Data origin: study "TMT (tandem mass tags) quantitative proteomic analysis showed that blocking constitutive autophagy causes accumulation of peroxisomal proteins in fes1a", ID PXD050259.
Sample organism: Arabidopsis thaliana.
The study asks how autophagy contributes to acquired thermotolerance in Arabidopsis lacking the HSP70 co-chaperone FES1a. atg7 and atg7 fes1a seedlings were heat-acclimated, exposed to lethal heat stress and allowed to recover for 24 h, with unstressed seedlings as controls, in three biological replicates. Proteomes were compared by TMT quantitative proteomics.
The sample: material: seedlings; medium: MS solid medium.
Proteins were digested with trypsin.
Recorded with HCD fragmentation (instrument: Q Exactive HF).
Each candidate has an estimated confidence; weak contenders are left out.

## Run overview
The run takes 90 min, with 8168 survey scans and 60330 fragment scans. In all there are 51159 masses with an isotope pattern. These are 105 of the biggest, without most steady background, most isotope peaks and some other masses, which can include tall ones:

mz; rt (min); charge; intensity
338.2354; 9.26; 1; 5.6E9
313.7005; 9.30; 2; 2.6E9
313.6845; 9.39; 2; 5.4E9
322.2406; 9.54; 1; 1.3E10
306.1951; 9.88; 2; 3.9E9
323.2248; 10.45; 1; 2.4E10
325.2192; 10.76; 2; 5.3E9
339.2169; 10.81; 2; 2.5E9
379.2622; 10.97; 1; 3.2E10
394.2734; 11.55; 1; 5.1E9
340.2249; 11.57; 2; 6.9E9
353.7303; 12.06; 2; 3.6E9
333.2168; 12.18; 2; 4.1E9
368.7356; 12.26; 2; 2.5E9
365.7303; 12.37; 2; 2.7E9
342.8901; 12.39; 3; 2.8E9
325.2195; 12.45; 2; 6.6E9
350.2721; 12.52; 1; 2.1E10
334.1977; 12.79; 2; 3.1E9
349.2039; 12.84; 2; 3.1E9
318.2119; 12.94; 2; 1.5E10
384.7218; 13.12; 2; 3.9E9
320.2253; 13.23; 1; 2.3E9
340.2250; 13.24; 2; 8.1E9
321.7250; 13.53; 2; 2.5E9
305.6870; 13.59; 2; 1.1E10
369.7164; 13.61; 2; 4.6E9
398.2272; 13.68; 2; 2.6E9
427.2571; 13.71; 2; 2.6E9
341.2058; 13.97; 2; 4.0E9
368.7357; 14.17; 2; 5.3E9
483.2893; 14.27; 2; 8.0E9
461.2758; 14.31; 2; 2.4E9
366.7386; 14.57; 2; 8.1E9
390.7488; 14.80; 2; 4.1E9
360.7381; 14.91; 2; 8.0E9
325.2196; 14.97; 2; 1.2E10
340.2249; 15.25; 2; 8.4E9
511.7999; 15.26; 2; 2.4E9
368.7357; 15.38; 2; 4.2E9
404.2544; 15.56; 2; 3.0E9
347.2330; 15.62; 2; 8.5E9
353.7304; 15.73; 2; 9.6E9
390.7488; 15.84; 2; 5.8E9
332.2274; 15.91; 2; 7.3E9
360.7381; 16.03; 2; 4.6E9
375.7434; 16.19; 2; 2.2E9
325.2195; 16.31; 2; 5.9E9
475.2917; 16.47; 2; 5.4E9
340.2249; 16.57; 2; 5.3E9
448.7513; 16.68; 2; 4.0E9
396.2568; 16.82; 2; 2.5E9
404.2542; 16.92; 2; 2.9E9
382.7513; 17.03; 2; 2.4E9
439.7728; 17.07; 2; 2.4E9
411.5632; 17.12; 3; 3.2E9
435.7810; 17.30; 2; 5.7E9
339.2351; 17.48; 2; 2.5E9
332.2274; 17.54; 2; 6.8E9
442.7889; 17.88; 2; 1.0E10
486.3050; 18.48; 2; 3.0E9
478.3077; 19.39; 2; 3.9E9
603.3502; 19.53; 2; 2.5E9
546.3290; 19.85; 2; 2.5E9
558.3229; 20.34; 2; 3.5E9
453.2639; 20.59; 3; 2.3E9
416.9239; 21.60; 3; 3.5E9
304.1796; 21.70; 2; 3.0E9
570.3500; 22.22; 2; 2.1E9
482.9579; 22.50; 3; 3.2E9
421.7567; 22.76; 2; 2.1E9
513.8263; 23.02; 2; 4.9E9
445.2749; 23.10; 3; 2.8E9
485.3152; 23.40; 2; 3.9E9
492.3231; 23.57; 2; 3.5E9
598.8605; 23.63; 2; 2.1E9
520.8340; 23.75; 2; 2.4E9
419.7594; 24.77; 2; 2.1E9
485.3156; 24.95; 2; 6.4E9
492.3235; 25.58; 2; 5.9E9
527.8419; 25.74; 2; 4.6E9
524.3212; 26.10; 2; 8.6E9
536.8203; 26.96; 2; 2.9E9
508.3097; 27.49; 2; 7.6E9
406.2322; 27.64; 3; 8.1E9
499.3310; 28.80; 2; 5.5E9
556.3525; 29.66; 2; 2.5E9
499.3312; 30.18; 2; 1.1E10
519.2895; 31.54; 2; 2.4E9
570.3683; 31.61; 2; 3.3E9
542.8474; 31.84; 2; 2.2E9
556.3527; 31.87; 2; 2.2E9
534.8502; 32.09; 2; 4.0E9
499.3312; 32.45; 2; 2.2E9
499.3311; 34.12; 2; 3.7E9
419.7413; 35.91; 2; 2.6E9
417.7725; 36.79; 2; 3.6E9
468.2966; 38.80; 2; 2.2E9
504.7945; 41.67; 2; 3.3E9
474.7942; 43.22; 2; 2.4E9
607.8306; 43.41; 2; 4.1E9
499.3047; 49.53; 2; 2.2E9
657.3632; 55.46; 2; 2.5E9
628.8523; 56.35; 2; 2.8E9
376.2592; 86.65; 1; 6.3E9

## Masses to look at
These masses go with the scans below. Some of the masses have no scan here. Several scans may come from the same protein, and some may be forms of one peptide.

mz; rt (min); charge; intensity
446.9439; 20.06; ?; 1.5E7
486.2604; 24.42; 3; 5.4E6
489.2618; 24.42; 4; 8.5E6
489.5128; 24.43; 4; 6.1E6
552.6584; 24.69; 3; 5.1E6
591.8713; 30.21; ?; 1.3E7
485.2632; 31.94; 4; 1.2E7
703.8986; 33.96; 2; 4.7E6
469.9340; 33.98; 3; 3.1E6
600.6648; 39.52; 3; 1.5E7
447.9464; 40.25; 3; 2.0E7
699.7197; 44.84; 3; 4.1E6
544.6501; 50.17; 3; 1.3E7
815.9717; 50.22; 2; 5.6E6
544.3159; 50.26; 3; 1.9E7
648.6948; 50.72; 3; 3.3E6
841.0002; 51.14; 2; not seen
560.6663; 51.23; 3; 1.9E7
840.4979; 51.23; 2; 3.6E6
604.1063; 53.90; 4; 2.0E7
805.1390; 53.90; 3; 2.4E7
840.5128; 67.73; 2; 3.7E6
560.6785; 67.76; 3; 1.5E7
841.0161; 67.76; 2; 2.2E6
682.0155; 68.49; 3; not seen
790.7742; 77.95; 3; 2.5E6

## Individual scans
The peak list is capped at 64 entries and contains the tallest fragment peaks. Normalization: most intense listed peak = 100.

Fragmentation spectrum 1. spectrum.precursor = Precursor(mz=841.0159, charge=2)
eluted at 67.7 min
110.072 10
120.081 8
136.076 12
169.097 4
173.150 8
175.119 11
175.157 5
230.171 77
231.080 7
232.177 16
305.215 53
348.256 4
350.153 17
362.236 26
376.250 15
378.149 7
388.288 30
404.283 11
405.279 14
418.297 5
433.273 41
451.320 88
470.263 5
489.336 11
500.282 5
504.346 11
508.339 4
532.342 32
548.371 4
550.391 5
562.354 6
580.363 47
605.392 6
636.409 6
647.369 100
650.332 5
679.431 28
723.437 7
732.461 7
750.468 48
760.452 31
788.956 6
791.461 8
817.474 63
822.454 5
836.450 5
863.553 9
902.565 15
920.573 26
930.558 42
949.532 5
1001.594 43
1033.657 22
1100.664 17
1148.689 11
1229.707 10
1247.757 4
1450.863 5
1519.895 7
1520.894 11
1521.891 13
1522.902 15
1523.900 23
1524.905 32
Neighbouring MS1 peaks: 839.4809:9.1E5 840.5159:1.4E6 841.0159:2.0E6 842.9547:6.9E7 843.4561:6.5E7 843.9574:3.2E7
Potential peptides:
#1 [TMTpro]-GAVDLGIAVEK[TMTpro] isolated at M+1 | 0.99
From: Formate--tetrahydrofolate ligase (THFS, Q9SPK5)
Interpreted peaks: 305.215 intact tag, 362.236 b1, 405.279 a2, 433.273 b2, 451.320 y1, 504.346 a3, 532.342 b3, 562.354 y2-H2O, 580.363 y2, 647.369 b4, 679.431 y3, 732.461 y4-H2O, 750.468 y4, 760.452 b5, 817.474 b6, 863.553 y5, 902.565 y6-H2O, 920.573 y6, 930.558 b7, 1001.594 b8, 1033.657 y7, 1100.664 b9, 1148.689 y8, 1229.707 b10, 1247.757 y9

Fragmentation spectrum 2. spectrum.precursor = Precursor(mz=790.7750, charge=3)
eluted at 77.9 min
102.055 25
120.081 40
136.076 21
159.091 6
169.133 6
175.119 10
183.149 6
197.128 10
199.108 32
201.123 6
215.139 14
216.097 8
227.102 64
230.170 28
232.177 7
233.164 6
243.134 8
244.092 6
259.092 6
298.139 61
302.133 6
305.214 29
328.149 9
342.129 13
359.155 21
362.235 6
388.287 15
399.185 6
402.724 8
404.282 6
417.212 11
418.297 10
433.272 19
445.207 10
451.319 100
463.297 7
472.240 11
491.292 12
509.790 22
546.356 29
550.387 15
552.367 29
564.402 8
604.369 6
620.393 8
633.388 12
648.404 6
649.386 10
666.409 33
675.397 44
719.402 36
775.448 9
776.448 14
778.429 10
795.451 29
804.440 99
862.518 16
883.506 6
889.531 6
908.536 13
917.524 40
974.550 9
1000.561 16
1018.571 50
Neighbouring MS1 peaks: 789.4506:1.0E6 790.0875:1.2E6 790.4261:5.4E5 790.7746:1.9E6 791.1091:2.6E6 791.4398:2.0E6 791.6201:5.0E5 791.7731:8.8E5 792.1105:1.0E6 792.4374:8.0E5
Potential peptides:
#1 [TMTpro]-GALEEITPEAFLENTK[TMTpro] | 0.99
From: Probable methyltransferase PMT16 (At2g45750, O80844)
Interpreted peaks: 102.055 immonium E, 120.081 immonium F, 197.128 internal-IT-H2O, 199.108 internal-TP, 215.139 internal-IT, 216.097 internal-NT, 227.102 internal-PE, 243.134 internal-LE, 244.092 internal-EN, 259.092 internal-EE, 298.139 internal-PEA, 305.214 intact tag, 328.149 internal-TPE, 362.235 b1, 399.185 internal-TPEA, 433.272 b2, 445.207 internal-PEAF, 451.319 y1, 546.356 b3, 552.367 y2, 648.404 y3-H2O, 649.386 y3-NH3, 666.409 y3, 675.397 b4, 776.448 a5, 778.429 y4-NH3, 795.451 y4, 804.440 b5, 889.531 a6, 908.536 y5, 917.524 b6, 1000.561 b7-H2O, 1018.571 b7

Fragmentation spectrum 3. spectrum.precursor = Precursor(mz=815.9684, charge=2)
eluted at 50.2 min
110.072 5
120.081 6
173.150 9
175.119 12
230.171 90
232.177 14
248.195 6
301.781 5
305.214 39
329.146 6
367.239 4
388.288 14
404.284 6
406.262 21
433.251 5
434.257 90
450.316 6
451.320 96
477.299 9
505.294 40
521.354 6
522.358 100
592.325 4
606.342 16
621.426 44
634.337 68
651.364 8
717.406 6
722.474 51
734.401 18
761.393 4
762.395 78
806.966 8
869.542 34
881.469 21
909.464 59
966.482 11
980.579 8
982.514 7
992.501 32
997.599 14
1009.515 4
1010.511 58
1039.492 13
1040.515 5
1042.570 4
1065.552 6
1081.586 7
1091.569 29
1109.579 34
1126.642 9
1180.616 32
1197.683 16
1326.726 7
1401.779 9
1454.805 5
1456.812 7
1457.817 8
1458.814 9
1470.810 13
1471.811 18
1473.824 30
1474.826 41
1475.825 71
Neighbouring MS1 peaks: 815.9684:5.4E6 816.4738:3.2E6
Potential peptides:
#1 [TMTpro]-EAEQFTVAK[TMTpro] | 0.99
From: Pectinesterase/pectinesterase inhibitor 18 (PME18, Q1JPL7)
Interpreted peaks: 120.081 immonium F, 305.214 intact tag, 329.146 internal-AEQ, 406.262 a1, 434.257 b1, 451.320 y1, 477.299 a2, 505.294 b2, 522.358 y2, 606.342 a3, 621.426 y3, 634.337 b3, 722.474 y4, 734.401 a4, 762.395 b4, 806.966 precursor-H2O++, 869.542 y5, 881.469 a5, 909.464 b5, 980.579 y6-NH3, 982.514 a6, 992.501 b6-H2O, 997.599 y6, 1010.511 b6, 1081.586 a7, 1091.569 b7-H2O, 1109.579 b7, 1126.642 y7, 1180.616 b8, 1197.683 y8

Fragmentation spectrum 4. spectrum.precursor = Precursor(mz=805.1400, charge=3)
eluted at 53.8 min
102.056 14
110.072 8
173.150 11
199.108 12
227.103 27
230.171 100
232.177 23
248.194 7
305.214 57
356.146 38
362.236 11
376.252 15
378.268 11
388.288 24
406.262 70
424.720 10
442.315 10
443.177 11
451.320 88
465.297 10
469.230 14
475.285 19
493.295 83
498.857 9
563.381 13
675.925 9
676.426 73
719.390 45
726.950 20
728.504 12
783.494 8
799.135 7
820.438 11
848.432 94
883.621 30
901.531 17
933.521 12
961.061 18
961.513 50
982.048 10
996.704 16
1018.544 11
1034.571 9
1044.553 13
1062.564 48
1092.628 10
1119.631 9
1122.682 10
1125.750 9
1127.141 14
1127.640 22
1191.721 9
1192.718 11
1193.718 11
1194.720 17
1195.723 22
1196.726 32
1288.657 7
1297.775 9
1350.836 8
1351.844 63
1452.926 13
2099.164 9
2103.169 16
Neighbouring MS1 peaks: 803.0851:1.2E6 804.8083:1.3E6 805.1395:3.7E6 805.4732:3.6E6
Potential peptides:
#1 [TMTpro]-TSPEELTPEEIK[TMTpro]K[TMTpro] | 0.99
From: Formate--tetrahydrofolate ligase (THFS, Q9SPK5)
Interpreted peaks: 102.056 immonium E, 199.108 internal-TP, 227.103 internal-PE, 305.214 intact tag, 356.146 internal-PEE, 378.268 a1, 406.262 b1, 442.315 y2++, 443.177 internal-SPEE, 451.320 y1, 465.297 a2, 469.230 internal-PEEL, 475.285 b2-H2O, 493.295 b2, 498.857 y3++, 563.381 y4++, 676.426 y6++, 719.390 b4, 726.950 y7++, 783.494 y8++, 799.135 precursor-H2O+++, 820.438 a5, 848.432 b5, 883.621 y2, 901.531 internal-PEEIK[TMTpro], 933.521 a6, 961.061 y11++, 961.513 b6, 982.048 b12++, 996.704 y3, 1034.571 a7, 1044.553 b7-H2O, 1062.564 b7, 1125.750 y4, 1288.657 b9, 1351.844 y6

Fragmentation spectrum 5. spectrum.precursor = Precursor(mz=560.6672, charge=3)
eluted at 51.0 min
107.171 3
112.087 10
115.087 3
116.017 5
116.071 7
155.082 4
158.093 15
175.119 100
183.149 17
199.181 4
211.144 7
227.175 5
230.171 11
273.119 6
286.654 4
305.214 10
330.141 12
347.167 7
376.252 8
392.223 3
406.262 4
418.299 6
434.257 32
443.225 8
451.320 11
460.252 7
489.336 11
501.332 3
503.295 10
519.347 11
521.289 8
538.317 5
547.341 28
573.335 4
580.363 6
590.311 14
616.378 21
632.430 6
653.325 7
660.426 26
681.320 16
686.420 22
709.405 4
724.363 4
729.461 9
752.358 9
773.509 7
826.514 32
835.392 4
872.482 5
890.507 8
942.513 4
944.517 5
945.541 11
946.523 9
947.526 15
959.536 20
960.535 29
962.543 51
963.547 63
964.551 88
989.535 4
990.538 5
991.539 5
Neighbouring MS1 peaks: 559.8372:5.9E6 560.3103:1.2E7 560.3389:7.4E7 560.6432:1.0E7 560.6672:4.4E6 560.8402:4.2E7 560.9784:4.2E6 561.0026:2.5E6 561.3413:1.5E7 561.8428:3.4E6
Potential peptides:
#1 [TMTpro]-ITIGQGPEEK[TMTpro] | 0.90
From: Formate--tetrahydrofolate ligase (THFS, Q9SPK5)
Interpreted peaks: 305.214 intact tag, 418.299 b1, 451.320 y1, 501.332 b2-H2O, 519.347 b2, 580.363 y2, 632.430 b3, 709.405 y3, 991.539 y6
Further peaks fit a co-eluting peptide: [TMTpro]-ESC[Carbamidomethyl]ATPILTQVR [z=3] - 175.119 y1, 503.295 y4, 521.289 b2, 616.378 y5, 681.320 b3, 729.461 y6, 752.358 b4, 826.514 y7

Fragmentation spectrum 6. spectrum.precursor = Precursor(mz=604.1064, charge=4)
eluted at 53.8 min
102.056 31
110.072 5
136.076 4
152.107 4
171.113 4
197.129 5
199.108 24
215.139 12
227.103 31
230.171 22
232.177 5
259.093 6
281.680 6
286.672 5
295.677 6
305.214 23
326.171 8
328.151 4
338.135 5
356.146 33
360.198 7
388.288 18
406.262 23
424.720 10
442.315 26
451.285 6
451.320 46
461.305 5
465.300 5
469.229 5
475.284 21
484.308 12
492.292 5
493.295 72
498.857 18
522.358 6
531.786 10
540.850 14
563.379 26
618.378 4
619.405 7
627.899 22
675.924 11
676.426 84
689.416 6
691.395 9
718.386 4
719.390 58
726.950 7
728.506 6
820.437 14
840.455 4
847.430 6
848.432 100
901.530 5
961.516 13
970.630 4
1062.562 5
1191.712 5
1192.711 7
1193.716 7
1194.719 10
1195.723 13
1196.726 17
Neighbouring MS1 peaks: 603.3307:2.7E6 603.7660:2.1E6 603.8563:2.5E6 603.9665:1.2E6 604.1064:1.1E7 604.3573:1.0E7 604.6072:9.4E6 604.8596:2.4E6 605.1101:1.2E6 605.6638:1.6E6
The same neutral mass as scan 4, in a different charge state and at about the same time. Shared peaks include that scan's b6, b7, y1, y2++, y3++, y4++, y6++ and y7++.
Potential peptides:
#1 [TMTpro]-TSPEELTPEEIK[TMTpro]K[TMTpro] | 0.99
From: Formate--tetrahydrofolate ligase (THFS, Q9SPK5)
Interpreted peaks: 102.056 immonium E, 171.113 internal-TP-CO, 197.129 internal-LT-H2O, 199.108 internal-TP, 215.139 internal-LT, 227.103 internal-PE, 259.093 internal-EE, 305.214 intact tag, 328.151 internal-TPE, 338.135 internal-PEE-H2O, 356.146 internal-PEE, 406.262 b1, 442.315 y2++, 451.285 y6+++, 451.320 y1, 465.300 a2, 469.229 internal-PEEL, 475.284 b2-H2O, 493.295 b2, 498.857 y3++, 563.379 y4++, 627.899 y5++, 676.426 y6++, 691.395 a4, 719.390 b4, 726.950 y7++, 820.437 a5, 848.432 b5, 901.530 internal-PEEIK[TMTpro], 961.516 b6, 1062.562 b7

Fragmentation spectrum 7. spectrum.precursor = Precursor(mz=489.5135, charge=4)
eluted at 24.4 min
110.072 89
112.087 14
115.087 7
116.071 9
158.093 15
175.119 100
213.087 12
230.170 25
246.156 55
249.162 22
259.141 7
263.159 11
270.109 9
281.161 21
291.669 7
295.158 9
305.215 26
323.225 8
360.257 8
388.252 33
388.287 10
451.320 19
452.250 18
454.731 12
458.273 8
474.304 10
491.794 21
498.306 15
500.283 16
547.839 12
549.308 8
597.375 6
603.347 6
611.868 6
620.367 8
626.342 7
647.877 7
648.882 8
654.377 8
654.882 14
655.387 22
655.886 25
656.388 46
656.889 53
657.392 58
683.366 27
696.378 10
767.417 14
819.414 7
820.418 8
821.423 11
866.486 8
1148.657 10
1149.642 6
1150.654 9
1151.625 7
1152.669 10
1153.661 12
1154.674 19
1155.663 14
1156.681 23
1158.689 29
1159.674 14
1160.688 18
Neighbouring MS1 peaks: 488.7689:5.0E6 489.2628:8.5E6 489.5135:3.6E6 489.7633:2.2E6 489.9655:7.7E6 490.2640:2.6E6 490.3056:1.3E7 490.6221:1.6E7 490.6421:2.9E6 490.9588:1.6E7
Potential peptides:
#1 [TMTpro]-M[Oxidation]HGGGPDVVAGRPLDR isolated at M+1 | 0.99
From: Formate--tetrahydrofolate ligase (THFS, Q9SPK5)
Interpreted peaks: 110.072 immonium H, 112.087 immonium R-NH3, 158.093 y1-NH3, 175.119 y1, 270.109 internal-GPD, 295.158 b2++, 305.215 intact tag, 452.250 b1, 491.794 y9++, 500.283 y4, 549.308 y10++, 626.342 y12++, 656.388 y5, 657.392 y5 13C, 683.366 y14++, 696.378 y6-NH3, 767.417 y7-NH3, 866.486 y8-NH3

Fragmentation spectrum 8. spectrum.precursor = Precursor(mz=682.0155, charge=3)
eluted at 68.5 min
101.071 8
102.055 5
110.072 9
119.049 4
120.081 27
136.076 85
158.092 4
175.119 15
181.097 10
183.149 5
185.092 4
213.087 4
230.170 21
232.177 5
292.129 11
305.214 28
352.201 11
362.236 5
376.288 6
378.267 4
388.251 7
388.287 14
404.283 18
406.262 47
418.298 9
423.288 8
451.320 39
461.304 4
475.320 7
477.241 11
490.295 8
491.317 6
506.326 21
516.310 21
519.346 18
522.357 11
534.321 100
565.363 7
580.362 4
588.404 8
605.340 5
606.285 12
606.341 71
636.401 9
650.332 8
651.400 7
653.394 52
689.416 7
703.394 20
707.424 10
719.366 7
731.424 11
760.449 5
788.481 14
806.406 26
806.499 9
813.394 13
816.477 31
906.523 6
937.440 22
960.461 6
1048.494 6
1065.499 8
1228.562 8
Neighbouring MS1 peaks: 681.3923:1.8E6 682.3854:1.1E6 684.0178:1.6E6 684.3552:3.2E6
Potential peptides:
#1 [TMTpro]-VSDPIYQMSLENSTR | 0.99
From: hypothetical protein (AT9943_LOCUS10479, A0A7G2EJF0)
Interpreted peaks: 101.071 immonium Q, 102.055 immonium E, 136.076 immonium Y, 158.092 y1-NH3, 175.119 y1, 305.214 intact tag, 376.288 a1, 404.283 b1, 477.241 y4, 491.317 b2, 606.285 y5, 606.341 b3, 703.394 b4, 719.366 y6, 788.481 a5, 806.406 y7, 816.477 b5, 937.440 y8, 1065.499 y9, 1228.562 y10

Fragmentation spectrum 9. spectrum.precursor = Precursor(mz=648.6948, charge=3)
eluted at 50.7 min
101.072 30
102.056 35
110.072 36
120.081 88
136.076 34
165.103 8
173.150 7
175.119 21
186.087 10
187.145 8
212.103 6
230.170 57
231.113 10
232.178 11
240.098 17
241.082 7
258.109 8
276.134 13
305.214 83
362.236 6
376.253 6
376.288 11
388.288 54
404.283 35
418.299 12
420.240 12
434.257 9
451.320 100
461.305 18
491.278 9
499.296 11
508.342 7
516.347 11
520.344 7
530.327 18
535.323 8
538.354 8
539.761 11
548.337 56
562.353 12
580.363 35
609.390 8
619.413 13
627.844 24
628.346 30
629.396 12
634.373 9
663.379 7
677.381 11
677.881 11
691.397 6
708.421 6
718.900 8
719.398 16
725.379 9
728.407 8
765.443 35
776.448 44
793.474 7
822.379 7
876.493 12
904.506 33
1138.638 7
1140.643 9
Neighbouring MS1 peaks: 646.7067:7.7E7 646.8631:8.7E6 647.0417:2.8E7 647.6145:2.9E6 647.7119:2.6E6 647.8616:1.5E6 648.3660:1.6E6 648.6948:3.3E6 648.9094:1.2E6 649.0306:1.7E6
Potential peptides:
#1 [TMTpro]-VGSVEQFQGQEK[TMTpro] | 0.99
From: Probable RNA helicase SDE3 (SDE3, Q8GYD9)
Interpreted peaks: 101.072 immonium Q, 102.056 immonium E, 120.081 immonium F, 186.087 internal-QG, 240.098 internal-EQ-H2O, 258.109 internal-EQ, 276.134 internal-QF, 305.214 intact tag, 376.288 a1, 404.283 b1, 451.320 y1, 461.305 b2, 520.344 a3, 530.327 b3-H2O, 548.337 b3, 562.353 y2-H2O, 580.363 y2, 629.396 b4-H2O, 691.397 y3-NH3, 708.421 y3, 765.443 y4, 776.448 b5, 904.506 b6

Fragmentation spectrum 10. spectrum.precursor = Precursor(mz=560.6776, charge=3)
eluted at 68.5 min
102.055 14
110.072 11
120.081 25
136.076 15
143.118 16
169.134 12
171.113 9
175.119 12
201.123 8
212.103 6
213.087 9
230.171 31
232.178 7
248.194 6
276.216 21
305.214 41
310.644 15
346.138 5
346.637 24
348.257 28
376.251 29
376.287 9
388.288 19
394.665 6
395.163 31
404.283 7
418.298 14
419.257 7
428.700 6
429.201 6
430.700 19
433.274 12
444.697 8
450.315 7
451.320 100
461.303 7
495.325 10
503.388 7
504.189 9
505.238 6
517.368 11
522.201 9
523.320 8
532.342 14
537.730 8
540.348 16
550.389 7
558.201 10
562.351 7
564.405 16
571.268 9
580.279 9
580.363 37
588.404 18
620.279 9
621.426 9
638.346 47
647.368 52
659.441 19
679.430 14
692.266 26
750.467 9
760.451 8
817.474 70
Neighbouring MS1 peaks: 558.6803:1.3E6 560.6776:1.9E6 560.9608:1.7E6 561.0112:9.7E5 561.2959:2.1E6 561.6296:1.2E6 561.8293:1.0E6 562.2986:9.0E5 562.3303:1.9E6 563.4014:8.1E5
Potential peptides:
#1 [TMTpro]-GAVDLGIAVEK[TMTpro] | 0.98
From: Formate--tetrahydrofolate ligase (THFS, Q9SPK5)
Interpreted peaks: 102.055 immonium E, 305.214 intact tag, 433.274 b2, 451.320 y1, 532.342 b3, 562.351 y2-H2O, 580.363 y2, 647.368 b4, 679.430 y3, 750.467 y4, 760.451 b5, 817.474 b6

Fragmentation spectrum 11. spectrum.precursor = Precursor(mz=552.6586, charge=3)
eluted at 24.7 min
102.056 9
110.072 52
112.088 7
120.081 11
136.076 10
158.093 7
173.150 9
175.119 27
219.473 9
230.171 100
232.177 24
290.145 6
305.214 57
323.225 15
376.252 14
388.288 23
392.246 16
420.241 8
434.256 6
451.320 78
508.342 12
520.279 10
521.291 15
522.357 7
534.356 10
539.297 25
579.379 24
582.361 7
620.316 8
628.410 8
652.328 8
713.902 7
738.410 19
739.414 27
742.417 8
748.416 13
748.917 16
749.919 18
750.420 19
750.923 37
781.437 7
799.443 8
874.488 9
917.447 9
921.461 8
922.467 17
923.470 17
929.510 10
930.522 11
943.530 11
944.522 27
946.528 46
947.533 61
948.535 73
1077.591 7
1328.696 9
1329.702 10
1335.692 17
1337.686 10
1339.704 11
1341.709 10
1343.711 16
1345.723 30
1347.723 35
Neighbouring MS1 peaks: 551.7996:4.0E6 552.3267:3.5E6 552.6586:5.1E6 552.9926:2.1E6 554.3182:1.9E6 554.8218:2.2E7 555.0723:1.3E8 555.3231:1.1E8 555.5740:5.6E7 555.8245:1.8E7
Potential peptides:
#1 [TMTpro]-ALRTESDGAK[TMTpro] | 0.90
From: Protein DCL homolog, chloroplastic (DCL, Q9C642)
Interpreted peaks: 102.056 immonium E, 112.088 immonium R-NH3, 305.214 intact tag, 323.225 b3++, 376.252 b1, 451.320 y1, 522.357 y2, 539.297 b7++, 579.379 y3, 628.410 b3-NH3, 781.437 y5, 1077.591 b7

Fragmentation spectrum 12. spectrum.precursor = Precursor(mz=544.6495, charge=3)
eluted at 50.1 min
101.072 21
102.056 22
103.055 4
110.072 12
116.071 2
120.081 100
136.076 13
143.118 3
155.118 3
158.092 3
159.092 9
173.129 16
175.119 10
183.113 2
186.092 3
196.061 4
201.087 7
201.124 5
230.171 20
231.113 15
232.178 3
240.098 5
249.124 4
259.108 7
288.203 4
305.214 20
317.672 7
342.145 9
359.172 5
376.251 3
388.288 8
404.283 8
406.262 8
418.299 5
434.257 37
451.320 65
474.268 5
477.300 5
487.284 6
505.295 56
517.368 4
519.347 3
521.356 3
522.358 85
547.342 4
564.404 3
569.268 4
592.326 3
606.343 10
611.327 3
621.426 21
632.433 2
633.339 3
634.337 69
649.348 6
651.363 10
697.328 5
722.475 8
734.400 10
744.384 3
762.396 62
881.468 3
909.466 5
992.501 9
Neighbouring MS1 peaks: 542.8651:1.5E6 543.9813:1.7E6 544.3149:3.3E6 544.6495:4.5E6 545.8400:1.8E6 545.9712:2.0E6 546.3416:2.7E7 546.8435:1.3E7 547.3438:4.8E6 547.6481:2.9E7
Potential peptides:
#1 [TMTpro]-EAEQFTVAK[TMTpro] isolated at M+1 | 0.99
From: Pectinesterase/pectinesterase inhibitor 18 (PME18, Q1JPL7)
Interpreted peaks: 101.072 immonium Q, 102.056 immonium E, 120.081 immonium F, 173.129 internal-TV-CO, 183.113 internal-TV-H2O, 201.087 internal-AE, 201.124 internal-TV, 231.113 internal-FT-H2O, 249.124 internal-FT, 305.214 intact tag, 406.262 a1, 434.257 b1, 451.320 y1, 477.300 a2, 487.284 b2-H2O, 505.295 b2, 522.358 y2, 606.343 a3, 621.426 y3, 634.337 b3, 722.475 y4, 734.400 a4, 744.384 b4-H2O, 762.396 b4, 881.468 a5, 909.466 b5, 992.501 b6-H2O

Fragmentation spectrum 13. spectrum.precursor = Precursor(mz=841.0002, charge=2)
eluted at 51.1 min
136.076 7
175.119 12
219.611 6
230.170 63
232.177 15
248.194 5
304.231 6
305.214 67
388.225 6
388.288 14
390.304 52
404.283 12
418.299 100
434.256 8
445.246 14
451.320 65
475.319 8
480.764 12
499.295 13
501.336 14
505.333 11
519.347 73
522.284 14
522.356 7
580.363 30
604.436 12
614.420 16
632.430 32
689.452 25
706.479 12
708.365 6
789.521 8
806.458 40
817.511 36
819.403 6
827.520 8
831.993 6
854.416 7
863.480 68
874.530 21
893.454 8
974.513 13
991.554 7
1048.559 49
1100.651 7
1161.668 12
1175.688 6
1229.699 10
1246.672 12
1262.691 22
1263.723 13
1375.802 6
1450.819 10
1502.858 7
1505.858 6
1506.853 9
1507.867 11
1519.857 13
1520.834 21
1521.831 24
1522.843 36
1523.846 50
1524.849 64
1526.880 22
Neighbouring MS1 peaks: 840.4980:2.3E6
Potential peptides:
#1 [TMTpro]-ITIGQGPEEK[TMTpro] isolated at M+1 | 0.99
From: Formate--tetrahydrofolate ligase (THFS, Q9SPK5)
Interpreted peaks: 305.214 intact tag, 390.304 a1, 418.299 b1, 451.320 y1, 501.336 b2-H2O, 519.347 b2, 580.363 y2, 604.436 a3, 614.420 b3-H2O, 632.430 b3, 689.452 b4, 789.521 a5, 806.458 y4, 817.511 b5, 863.480 y5, 874.530 b6, 974.513 y6-NH3, 1048.559 y7, 1262.691 y9

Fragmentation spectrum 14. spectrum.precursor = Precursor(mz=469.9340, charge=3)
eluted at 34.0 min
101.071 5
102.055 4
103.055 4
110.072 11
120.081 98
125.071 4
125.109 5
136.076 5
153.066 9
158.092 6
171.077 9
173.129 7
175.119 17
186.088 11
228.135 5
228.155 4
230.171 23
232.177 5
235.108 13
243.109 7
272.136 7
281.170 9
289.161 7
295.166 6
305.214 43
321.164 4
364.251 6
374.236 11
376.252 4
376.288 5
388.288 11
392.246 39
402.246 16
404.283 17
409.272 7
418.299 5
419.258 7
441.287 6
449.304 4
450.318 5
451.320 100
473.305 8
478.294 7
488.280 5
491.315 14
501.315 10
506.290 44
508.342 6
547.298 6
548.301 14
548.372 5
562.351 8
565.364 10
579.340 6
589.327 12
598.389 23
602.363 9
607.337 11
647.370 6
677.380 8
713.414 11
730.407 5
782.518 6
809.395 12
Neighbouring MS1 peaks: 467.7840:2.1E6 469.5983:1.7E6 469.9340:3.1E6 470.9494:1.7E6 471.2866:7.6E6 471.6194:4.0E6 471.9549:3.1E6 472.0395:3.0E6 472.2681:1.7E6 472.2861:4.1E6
Potential peptides:
#1 [TMTpro]-VSADQTVINR isolated at M+1 | 0.95
From: Pectinesterase/pectinesterase inhibitor 18 (PME18, Q1JPL7)
Interpreted peaks: 101.071 immonium Q, 158.092 y1-NH3, 175.119 y1, 272.136 y2-NH3, 289.161 y2, 305.214 intact tag, 376.288 a1, 402.246 y3, 404.283 b1, 473.305 b2-H2O, 491.315 b2, 501.315 y4, 562.351 b3, 602.363 y5, 677.380 b4

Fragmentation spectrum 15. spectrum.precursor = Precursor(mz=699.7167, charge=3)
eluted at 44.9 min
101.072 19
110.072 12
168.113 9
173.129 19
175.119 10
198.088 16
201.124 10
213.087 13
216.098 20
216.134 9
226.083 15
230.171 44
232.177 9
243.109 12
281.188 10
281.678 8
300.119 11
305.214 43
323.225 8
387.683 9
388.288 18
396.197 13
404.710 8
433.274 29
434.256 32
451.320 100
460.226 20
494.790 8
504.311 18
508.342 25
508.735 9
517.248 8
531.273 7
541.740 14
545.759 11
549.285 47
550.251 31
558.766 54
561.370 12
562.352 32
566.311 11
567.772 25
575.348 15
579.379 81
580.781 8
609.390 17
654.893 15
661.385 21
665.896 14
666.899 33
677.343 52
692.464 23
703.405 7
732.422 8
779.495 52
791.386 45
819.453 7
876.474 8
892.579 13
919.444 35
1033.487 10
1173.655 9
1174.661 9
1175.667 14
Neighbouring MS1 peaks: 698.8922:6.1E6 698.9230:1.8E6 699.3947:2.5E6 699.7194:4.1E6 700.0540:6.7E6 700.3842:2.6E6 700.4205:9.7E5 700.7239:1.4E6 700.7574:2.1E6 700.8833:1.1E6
Potential peptides:
#1 [TMTpro]-EDQNQNTAISIQK[TMTpro] | 0.99
From: Pectinesterase/pectinesterase inhibitor 18 (PME18, Q1JPL7)
Interpreted peaks: 101.072 immonium Q, 173.129 internal-IS-CO, 198.088 internal-NT-H2O, 201.124 internal-IS, 216.098 internal-NT, 243.109 internal-QN, 281.678 y2-NH3++, 305.214 intact tag, 434.256 b1, 451.320 y1, 531.273 b2-H2O, 549.285 b2, 561.370 y2-H2O, 562.352 y2-NH3, 579.379 y2, 677.343 b3, 692.464 y3, 779.495 y4, 791.386 b4, 892.579 y5, 919.444 b5, 1033.487 b6

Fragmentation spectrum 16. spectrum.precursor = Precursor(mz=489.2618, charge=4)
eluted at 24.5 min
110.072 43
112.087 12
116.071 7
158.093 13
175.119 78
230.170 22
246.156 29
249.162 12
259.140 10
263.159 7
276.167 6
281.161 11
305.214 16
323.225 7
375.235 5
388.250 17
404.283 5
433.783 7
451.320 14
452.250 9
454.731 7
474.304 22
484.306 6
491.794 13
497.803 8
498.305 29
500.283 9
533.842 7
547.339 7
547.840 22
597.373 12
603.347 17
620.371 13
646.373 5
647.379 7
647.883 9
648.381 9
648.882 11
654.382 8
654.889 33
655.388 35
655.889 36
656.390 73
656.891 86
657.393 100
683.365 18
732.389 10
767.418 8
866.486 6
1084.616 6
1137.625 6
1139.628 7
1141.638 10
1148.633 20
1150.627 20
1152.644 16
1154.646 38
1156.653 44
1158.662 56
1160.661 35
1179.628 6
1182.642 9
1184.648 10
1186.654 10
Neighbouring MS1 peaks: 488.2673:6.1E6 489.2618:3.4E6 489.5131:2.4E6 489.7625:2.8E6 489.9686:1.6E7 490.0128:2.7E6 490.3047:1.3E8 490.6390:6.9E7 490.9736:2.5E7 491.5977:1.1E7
Potential peptides:
#1 [TMTpro]-M[Oxidation]HGGGPDVVAGRPLDR | 0.90
From: Formate--tetrahydrofolate ligase (THFS, Q9SPK5)
Interpreted peaks: 110.072 immonium H, 112.087 immonium R-NH3, 158.093 y1-NH3, 175.119 y1, 305.214 intact tag, 452.250 b1, 491.794 y9++, 500.283 y4, 656.390 y5, 683.365 y14++, 767.418 y7-NH3, 866.486 y8-NH3

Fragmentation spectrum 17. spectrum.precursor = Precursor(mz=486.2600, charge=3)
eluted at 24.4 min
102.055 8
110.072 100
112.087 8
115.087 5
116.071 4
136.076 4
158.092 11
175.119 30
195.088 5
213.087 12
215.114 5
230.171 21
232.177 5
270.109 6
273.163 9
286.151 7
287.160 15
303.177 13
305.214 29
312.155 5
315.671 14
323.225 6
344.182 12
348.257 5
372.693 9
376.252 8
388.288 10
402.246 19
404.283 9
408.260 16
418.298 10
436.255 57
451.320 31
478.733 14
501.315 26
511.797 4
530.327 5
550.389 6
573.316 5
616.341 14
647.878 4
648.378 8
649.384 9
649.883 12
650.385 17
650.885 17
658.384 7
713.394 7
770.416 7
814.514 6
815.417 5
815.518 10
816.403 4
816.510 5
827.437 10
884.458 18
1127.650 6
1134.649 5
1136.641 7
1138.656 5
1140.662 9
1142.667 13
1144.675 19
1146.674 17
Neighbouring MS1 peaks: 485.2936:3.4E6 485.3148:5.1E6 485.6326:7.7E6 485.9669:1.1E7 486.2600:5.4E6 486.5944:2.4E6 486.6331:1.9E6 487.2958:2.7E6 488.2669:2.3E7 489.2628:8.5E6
Potential peptides:
#1 [TMTpro]-MHGGGPDVVAGR | 0.99
From: Formate--tetrahydrofolate ligase (THFS, Q9SPK5)
Interpreted peaks: 110.072 immonium H, 112.087 immonium R-NH3, 158.092 y1-NH3, 175.119 y1, 195.088 internal-HG, 213.087 internal-PD, 215.114 y2-NH3, 270.109 internal-GPD, 286.151 y3-NH3, 287.160 b2++, 303.177 y3, 305.214 intact tag, 312.155 internal-PDV, 315.671 b3++, 344.182 b4++, 372.693 b5++, 402.246 y4, 408.260 a1, 436.255 b1, 478.733 b7++, 501.315 y5, 573.316 b2, 616.341 y6, 713.394 y7, 770.416 y8, 827.437 y9, 884.458 y10

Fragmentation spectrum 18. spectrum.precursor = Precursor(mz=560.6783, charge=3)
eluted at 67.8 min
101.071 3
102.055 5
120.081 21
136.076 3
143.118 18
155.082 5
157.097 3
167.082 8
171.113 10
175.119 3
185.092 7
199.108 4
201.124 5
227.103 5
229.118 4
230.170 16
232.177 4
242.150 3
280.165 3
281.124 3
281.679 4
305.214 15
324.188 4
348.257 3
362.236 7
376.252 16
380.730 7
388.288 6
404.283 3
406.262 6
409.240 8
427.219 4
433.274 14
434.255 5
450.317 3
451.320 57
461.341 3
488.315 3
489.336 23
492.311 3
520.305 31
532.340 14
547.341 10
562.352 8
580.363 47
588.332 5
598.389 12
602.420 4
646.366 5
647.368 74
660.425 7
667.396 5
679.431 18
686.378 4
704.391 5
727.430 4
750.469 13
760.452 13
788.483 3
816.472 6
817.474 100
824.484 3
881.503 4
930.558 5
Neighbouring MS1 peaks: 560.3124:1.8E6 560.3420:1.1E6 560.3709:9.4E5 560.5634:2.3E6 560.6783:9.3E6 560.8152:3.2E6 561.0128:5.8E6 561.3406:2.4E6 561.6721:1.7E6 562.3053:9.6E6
Same precursor as scan 10. The peaks in common include that scan's b3, b4, b5, b6, y1, y2, y3 and y4.
Potential peptides:
#1 [TMTpro]-GAVDLGIAVEK[TMTpro] | 0.99
From: Formate--tetrahydrofolate ligase (THFS, Q9SPK5)
Interpreted peaks: 102.055 immonium E, 143.118 internal-AV-CO, 171.113 internal-AV, 201.124 internal-DL-CO, 229.118 internal-DL, 242.150 internal-GIA, 281.679 y2-H2O++, 305.214 intact tag, 362.236 b1, 433.274 b2, 451.320 y1, 532.340 b3, 562.352 y2-H2O, 580.363 y2, 647.368 b4, 679.431 y3, 750.469 y4, 760.452 b5, 817.474 b6, 930.558 b7

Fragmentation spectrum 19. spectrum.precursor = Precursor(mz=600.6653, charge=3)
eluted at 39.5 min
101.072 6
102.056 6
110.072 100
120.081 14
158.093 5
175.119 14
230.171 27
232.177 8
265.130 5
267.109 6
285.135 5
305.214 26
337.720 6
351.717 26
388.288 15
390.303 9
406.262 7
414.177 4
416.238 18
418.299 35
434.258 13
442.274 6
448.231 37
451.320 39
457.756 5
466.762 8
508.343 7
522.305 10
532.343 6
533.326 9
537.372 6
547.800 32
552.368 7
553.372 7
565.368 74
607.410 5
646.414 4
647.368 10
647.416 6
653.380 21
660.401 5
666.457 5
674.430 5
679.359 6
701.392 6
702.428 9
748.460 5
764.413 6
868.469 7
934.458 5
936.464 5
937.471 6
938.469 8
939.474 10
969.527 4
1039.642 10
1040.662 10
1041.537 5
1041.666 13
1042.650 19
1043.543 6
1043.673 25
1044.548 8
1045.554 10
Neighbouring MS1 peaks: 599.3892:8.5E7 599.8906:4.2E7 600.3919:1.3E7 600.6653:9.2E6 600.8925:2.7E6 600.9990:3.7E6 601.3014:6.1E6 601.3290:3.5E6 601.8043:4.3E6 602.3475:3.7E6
Potential peptides:
#1 [TMTpro]-IFHETSQSDK[TMTpro] | 0.99
From: Formate--tetrahydrofolate ligase (THFS, Q9SPK5)
Interpreted peaks: 101.072 immonium Q, 102.056 immonium E, 110.072 immonium H, 120.081 immonium F, 267.109 internal-HE, 285.135 internal-FH, 305.214 intact tag, 351.717 b3++, 390.303 a1, 414.177 internal-FHE, 416.238 b4++, 418.299 b1, 451.320 y1, 457.756 b5-H2O++, 466.762 b5++, 537.372 a2, 565.368 b2, 653.380 y3, 674.430 a3, 702.428 b3, 764.413 y4-NH3, 868.469 y5, 969.527 y6

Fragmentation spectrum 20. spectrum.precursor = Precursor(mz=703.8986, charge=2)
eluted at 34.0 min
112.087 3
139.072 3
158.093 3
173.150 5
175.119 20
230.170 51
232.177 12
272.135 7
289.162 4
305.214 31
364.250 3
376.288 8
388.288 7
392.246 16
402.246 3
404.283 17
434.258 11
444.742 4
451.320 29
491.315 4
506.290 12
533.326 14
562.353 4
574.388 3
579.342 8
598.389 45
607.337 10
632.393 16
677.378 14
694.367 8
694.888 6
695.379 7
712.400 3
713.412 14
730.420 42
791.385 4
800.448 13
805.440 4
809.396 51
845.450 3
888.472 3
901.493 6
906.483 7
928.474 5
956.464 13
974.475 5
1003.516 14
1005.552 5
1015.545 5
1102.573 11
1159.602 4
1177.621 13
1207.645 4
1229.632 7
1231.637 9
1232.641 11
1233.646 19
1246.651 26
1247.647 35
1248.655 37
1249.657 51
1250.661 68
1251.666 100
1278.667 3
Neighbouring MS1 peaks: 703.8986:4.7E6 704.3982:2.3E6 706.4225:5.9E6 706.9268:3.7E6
Potential peptides:
#1 [TMTpro]-VSADQTVINR | 0.99
From: Pectinesterase/pectinesterase inhibitor 18 (PME18, Q1JPL7)
Interpreted peaks: 112.087 immonium R-NH3, 158.093 y1-NH3, 175.119 y1, 272.135 y2-NH3, 289.162 y2, 305.214 intact tag, 376.288 a1, 402.246 y3, 404.283 b1, 491.315 b2, 562.353 b3, 677.378 b4, 694.888 precursor-H2O++, 730.420 y6, 805.440 b5, 845.450 y7, 888.472 b6-H2O, 906.483 b6, 1003.516 y9, 1005.552 b7

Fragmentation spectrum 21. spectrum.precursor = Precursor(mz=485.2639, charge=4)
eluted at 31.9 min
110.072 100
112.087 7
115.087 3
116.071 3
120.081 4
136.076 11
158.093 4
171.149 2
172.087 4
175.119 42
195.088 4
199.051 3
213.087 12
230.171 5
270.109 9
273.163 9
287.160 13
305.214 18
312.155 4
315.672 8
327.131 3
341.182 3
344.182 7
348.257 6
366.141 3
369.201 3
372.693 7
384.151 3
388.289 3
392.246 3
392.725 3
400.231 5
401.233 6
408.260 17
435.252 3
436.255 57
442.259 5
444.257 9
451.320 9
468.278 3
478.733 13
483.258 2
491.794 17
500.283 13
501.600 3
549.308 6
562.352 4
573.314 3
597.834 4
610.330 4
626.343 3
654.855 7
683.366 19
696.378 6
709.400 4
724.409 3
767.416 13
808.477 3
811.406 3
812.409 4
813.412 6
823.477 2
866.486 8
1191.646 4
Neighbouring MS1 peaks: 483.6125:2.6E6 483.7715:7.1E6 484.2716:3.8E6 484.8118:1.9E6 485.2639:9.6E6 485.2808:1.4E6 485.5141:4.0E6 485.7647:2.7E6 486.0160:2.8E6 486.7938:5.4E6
Relative to scan 16, the neutral mass is about 15.99 Da lighter. The peaks in common include scan 16's y1, y4, y9++ and y14++. Moved by the same mass: scan 16's b1 to 436.255.
Potential peptides:
#1 [TMTpro]-MHGGGPDVVAGRPLDR | 0.99
From: Formate--tetrahydrofolate ligase (THFS, Q9SPK5)
Interpreted peaks: 110.072 immonium H, 112.087 immonium R-NH3, 158.093 y1-NH3, 175.119 y1, 195.088 internal-HG, 213.087 internal-PD, 270.109 internal-GPD, 287.160 b2++, 305.214 intact tag, 312.155 internal-PDV, 315.672 b3++, 327.131 internal-GGPD, 344.182 b4++, 372.693 b5++, 392.725 y7++, 408.260 a1, 436.255 b1, 442.259 y8++, 478.733 b7++, 483.258 y4-NH3, 491.794 y9++, 500.283 y4, 501.600 y15+++, 549.308 y10++, 573.314 b2, 597.834 y11++, 626.343 y12++, 654.855 y13++, 683.366 y14++, 696.378 y6-NH3, 767.416 y7-NH3, 866.486 y8-NH3

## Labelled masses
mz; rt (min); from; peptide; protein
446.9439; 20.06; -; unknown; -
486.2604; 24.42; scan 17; [TMTpro]-MHGGGPDVVAGR; THFS
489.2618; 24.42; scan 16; [TMTpro]-M[Oxidation]HGGGPDVVAGRPLDR; THFS
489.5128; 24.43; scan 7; [TMTpro]-M[Oxidation]HGGGPDVVAGRPLDR isolated at M+1; THFS
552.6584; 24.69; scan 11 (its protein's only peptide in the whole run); [TMTpro]-ALRTESDGAK[TMTpro]; DCL (rests on one peptide)
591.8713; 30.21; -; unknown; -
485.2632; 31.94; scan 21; [TMTpro]-MHGGGPDVVAGRPLDR; THFS
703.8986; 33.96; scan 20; [TMTpro]-VSADQTVINR; PME18
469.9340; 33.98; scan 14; [TMTpro]-VSADQTVINR isolated at M+1; PME18
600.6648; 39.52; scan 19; [TMTpro]-IFHETSQSDK[TMTpro]; THFS
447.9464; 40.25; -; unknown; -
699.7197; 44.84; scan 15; [TMTpro]-EDQNQNTAISIQK[TMTpro]; PME18
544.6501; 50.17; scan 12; [TMTpro]-EAEQFTVAK[TMTpro] isolated at M+1; PME18
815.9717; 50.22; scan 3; [TMTpro]-EAEQFTVAK[TMTpro]; PME18
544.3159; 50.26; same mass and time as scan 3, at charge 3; [TMTpro]-EAEQFTVAK[TMTpro]; PME18
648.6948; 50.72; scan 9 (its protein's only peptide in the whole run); [TMTpro]-VGSVEQFQGQEK[TMTpro]; SDE3 (rests on one peptide)
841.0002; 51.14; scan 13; [TMTpro]-ITIGQGPEEK[TMTpro] isolated at M+1; THFS
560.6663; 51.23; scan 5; [TMTpro]-ITIGQGPEEK[TMTpro]; THFS
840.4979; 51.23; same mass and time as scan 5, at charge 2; [TMTpro]-ITIGQGPEEK[TMTpro]; THFS
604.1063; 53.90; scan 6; [TMTpro]-TSPEELTPEEIK[TMTpro]K[TMTpro]; THFS
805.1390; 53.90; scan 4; [TMTpro]-TSPEELTPEEIK[TMTpro]K[TMTpro]; THFS
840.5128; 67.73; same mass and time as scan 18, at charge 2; [TMTpro]-GAVDLGIAVEK[TMTpro]; THFS
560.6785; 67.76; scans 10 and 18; [TMTpro]-GAVDLGIAVEK[TMTpro]; THFS
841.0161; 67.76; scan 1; [TMTpro]-GAVDLGIAVEK[TMTpro] isolated at M+1; THFS
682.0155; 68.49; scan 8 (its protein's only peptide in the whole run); [TMTpro]-VSDPIYQMSLENSTR; hypothetical protein (A0A7G2EJF0) (rests on one peptide)
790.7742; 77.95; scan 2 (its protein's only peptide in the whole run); [TMTpro]-GALEEITPEAFLENTK[TMTpro]; At2g45750 (rests on one peptide)

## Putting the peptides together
- Scans 1, 4, 5, 6, 7, 10, 13, 16, 17, 18, 19 and 21: 6 peptides of Formate--tetrahydrofolate ligase (THFS, Q9SPK5). These scans cover residues 162-171, 204-216, 243-252, 405-420 and 493-503 of its 634 residues.
- Scans 3, 12, 14, 15 and 20: 3 peptides of Pectinesterase/pectinesterase inhibitor 18 (PME18, Q1JPL7). These scans cover residues 357-366, 429-441 and 530-538 of its 557 residues.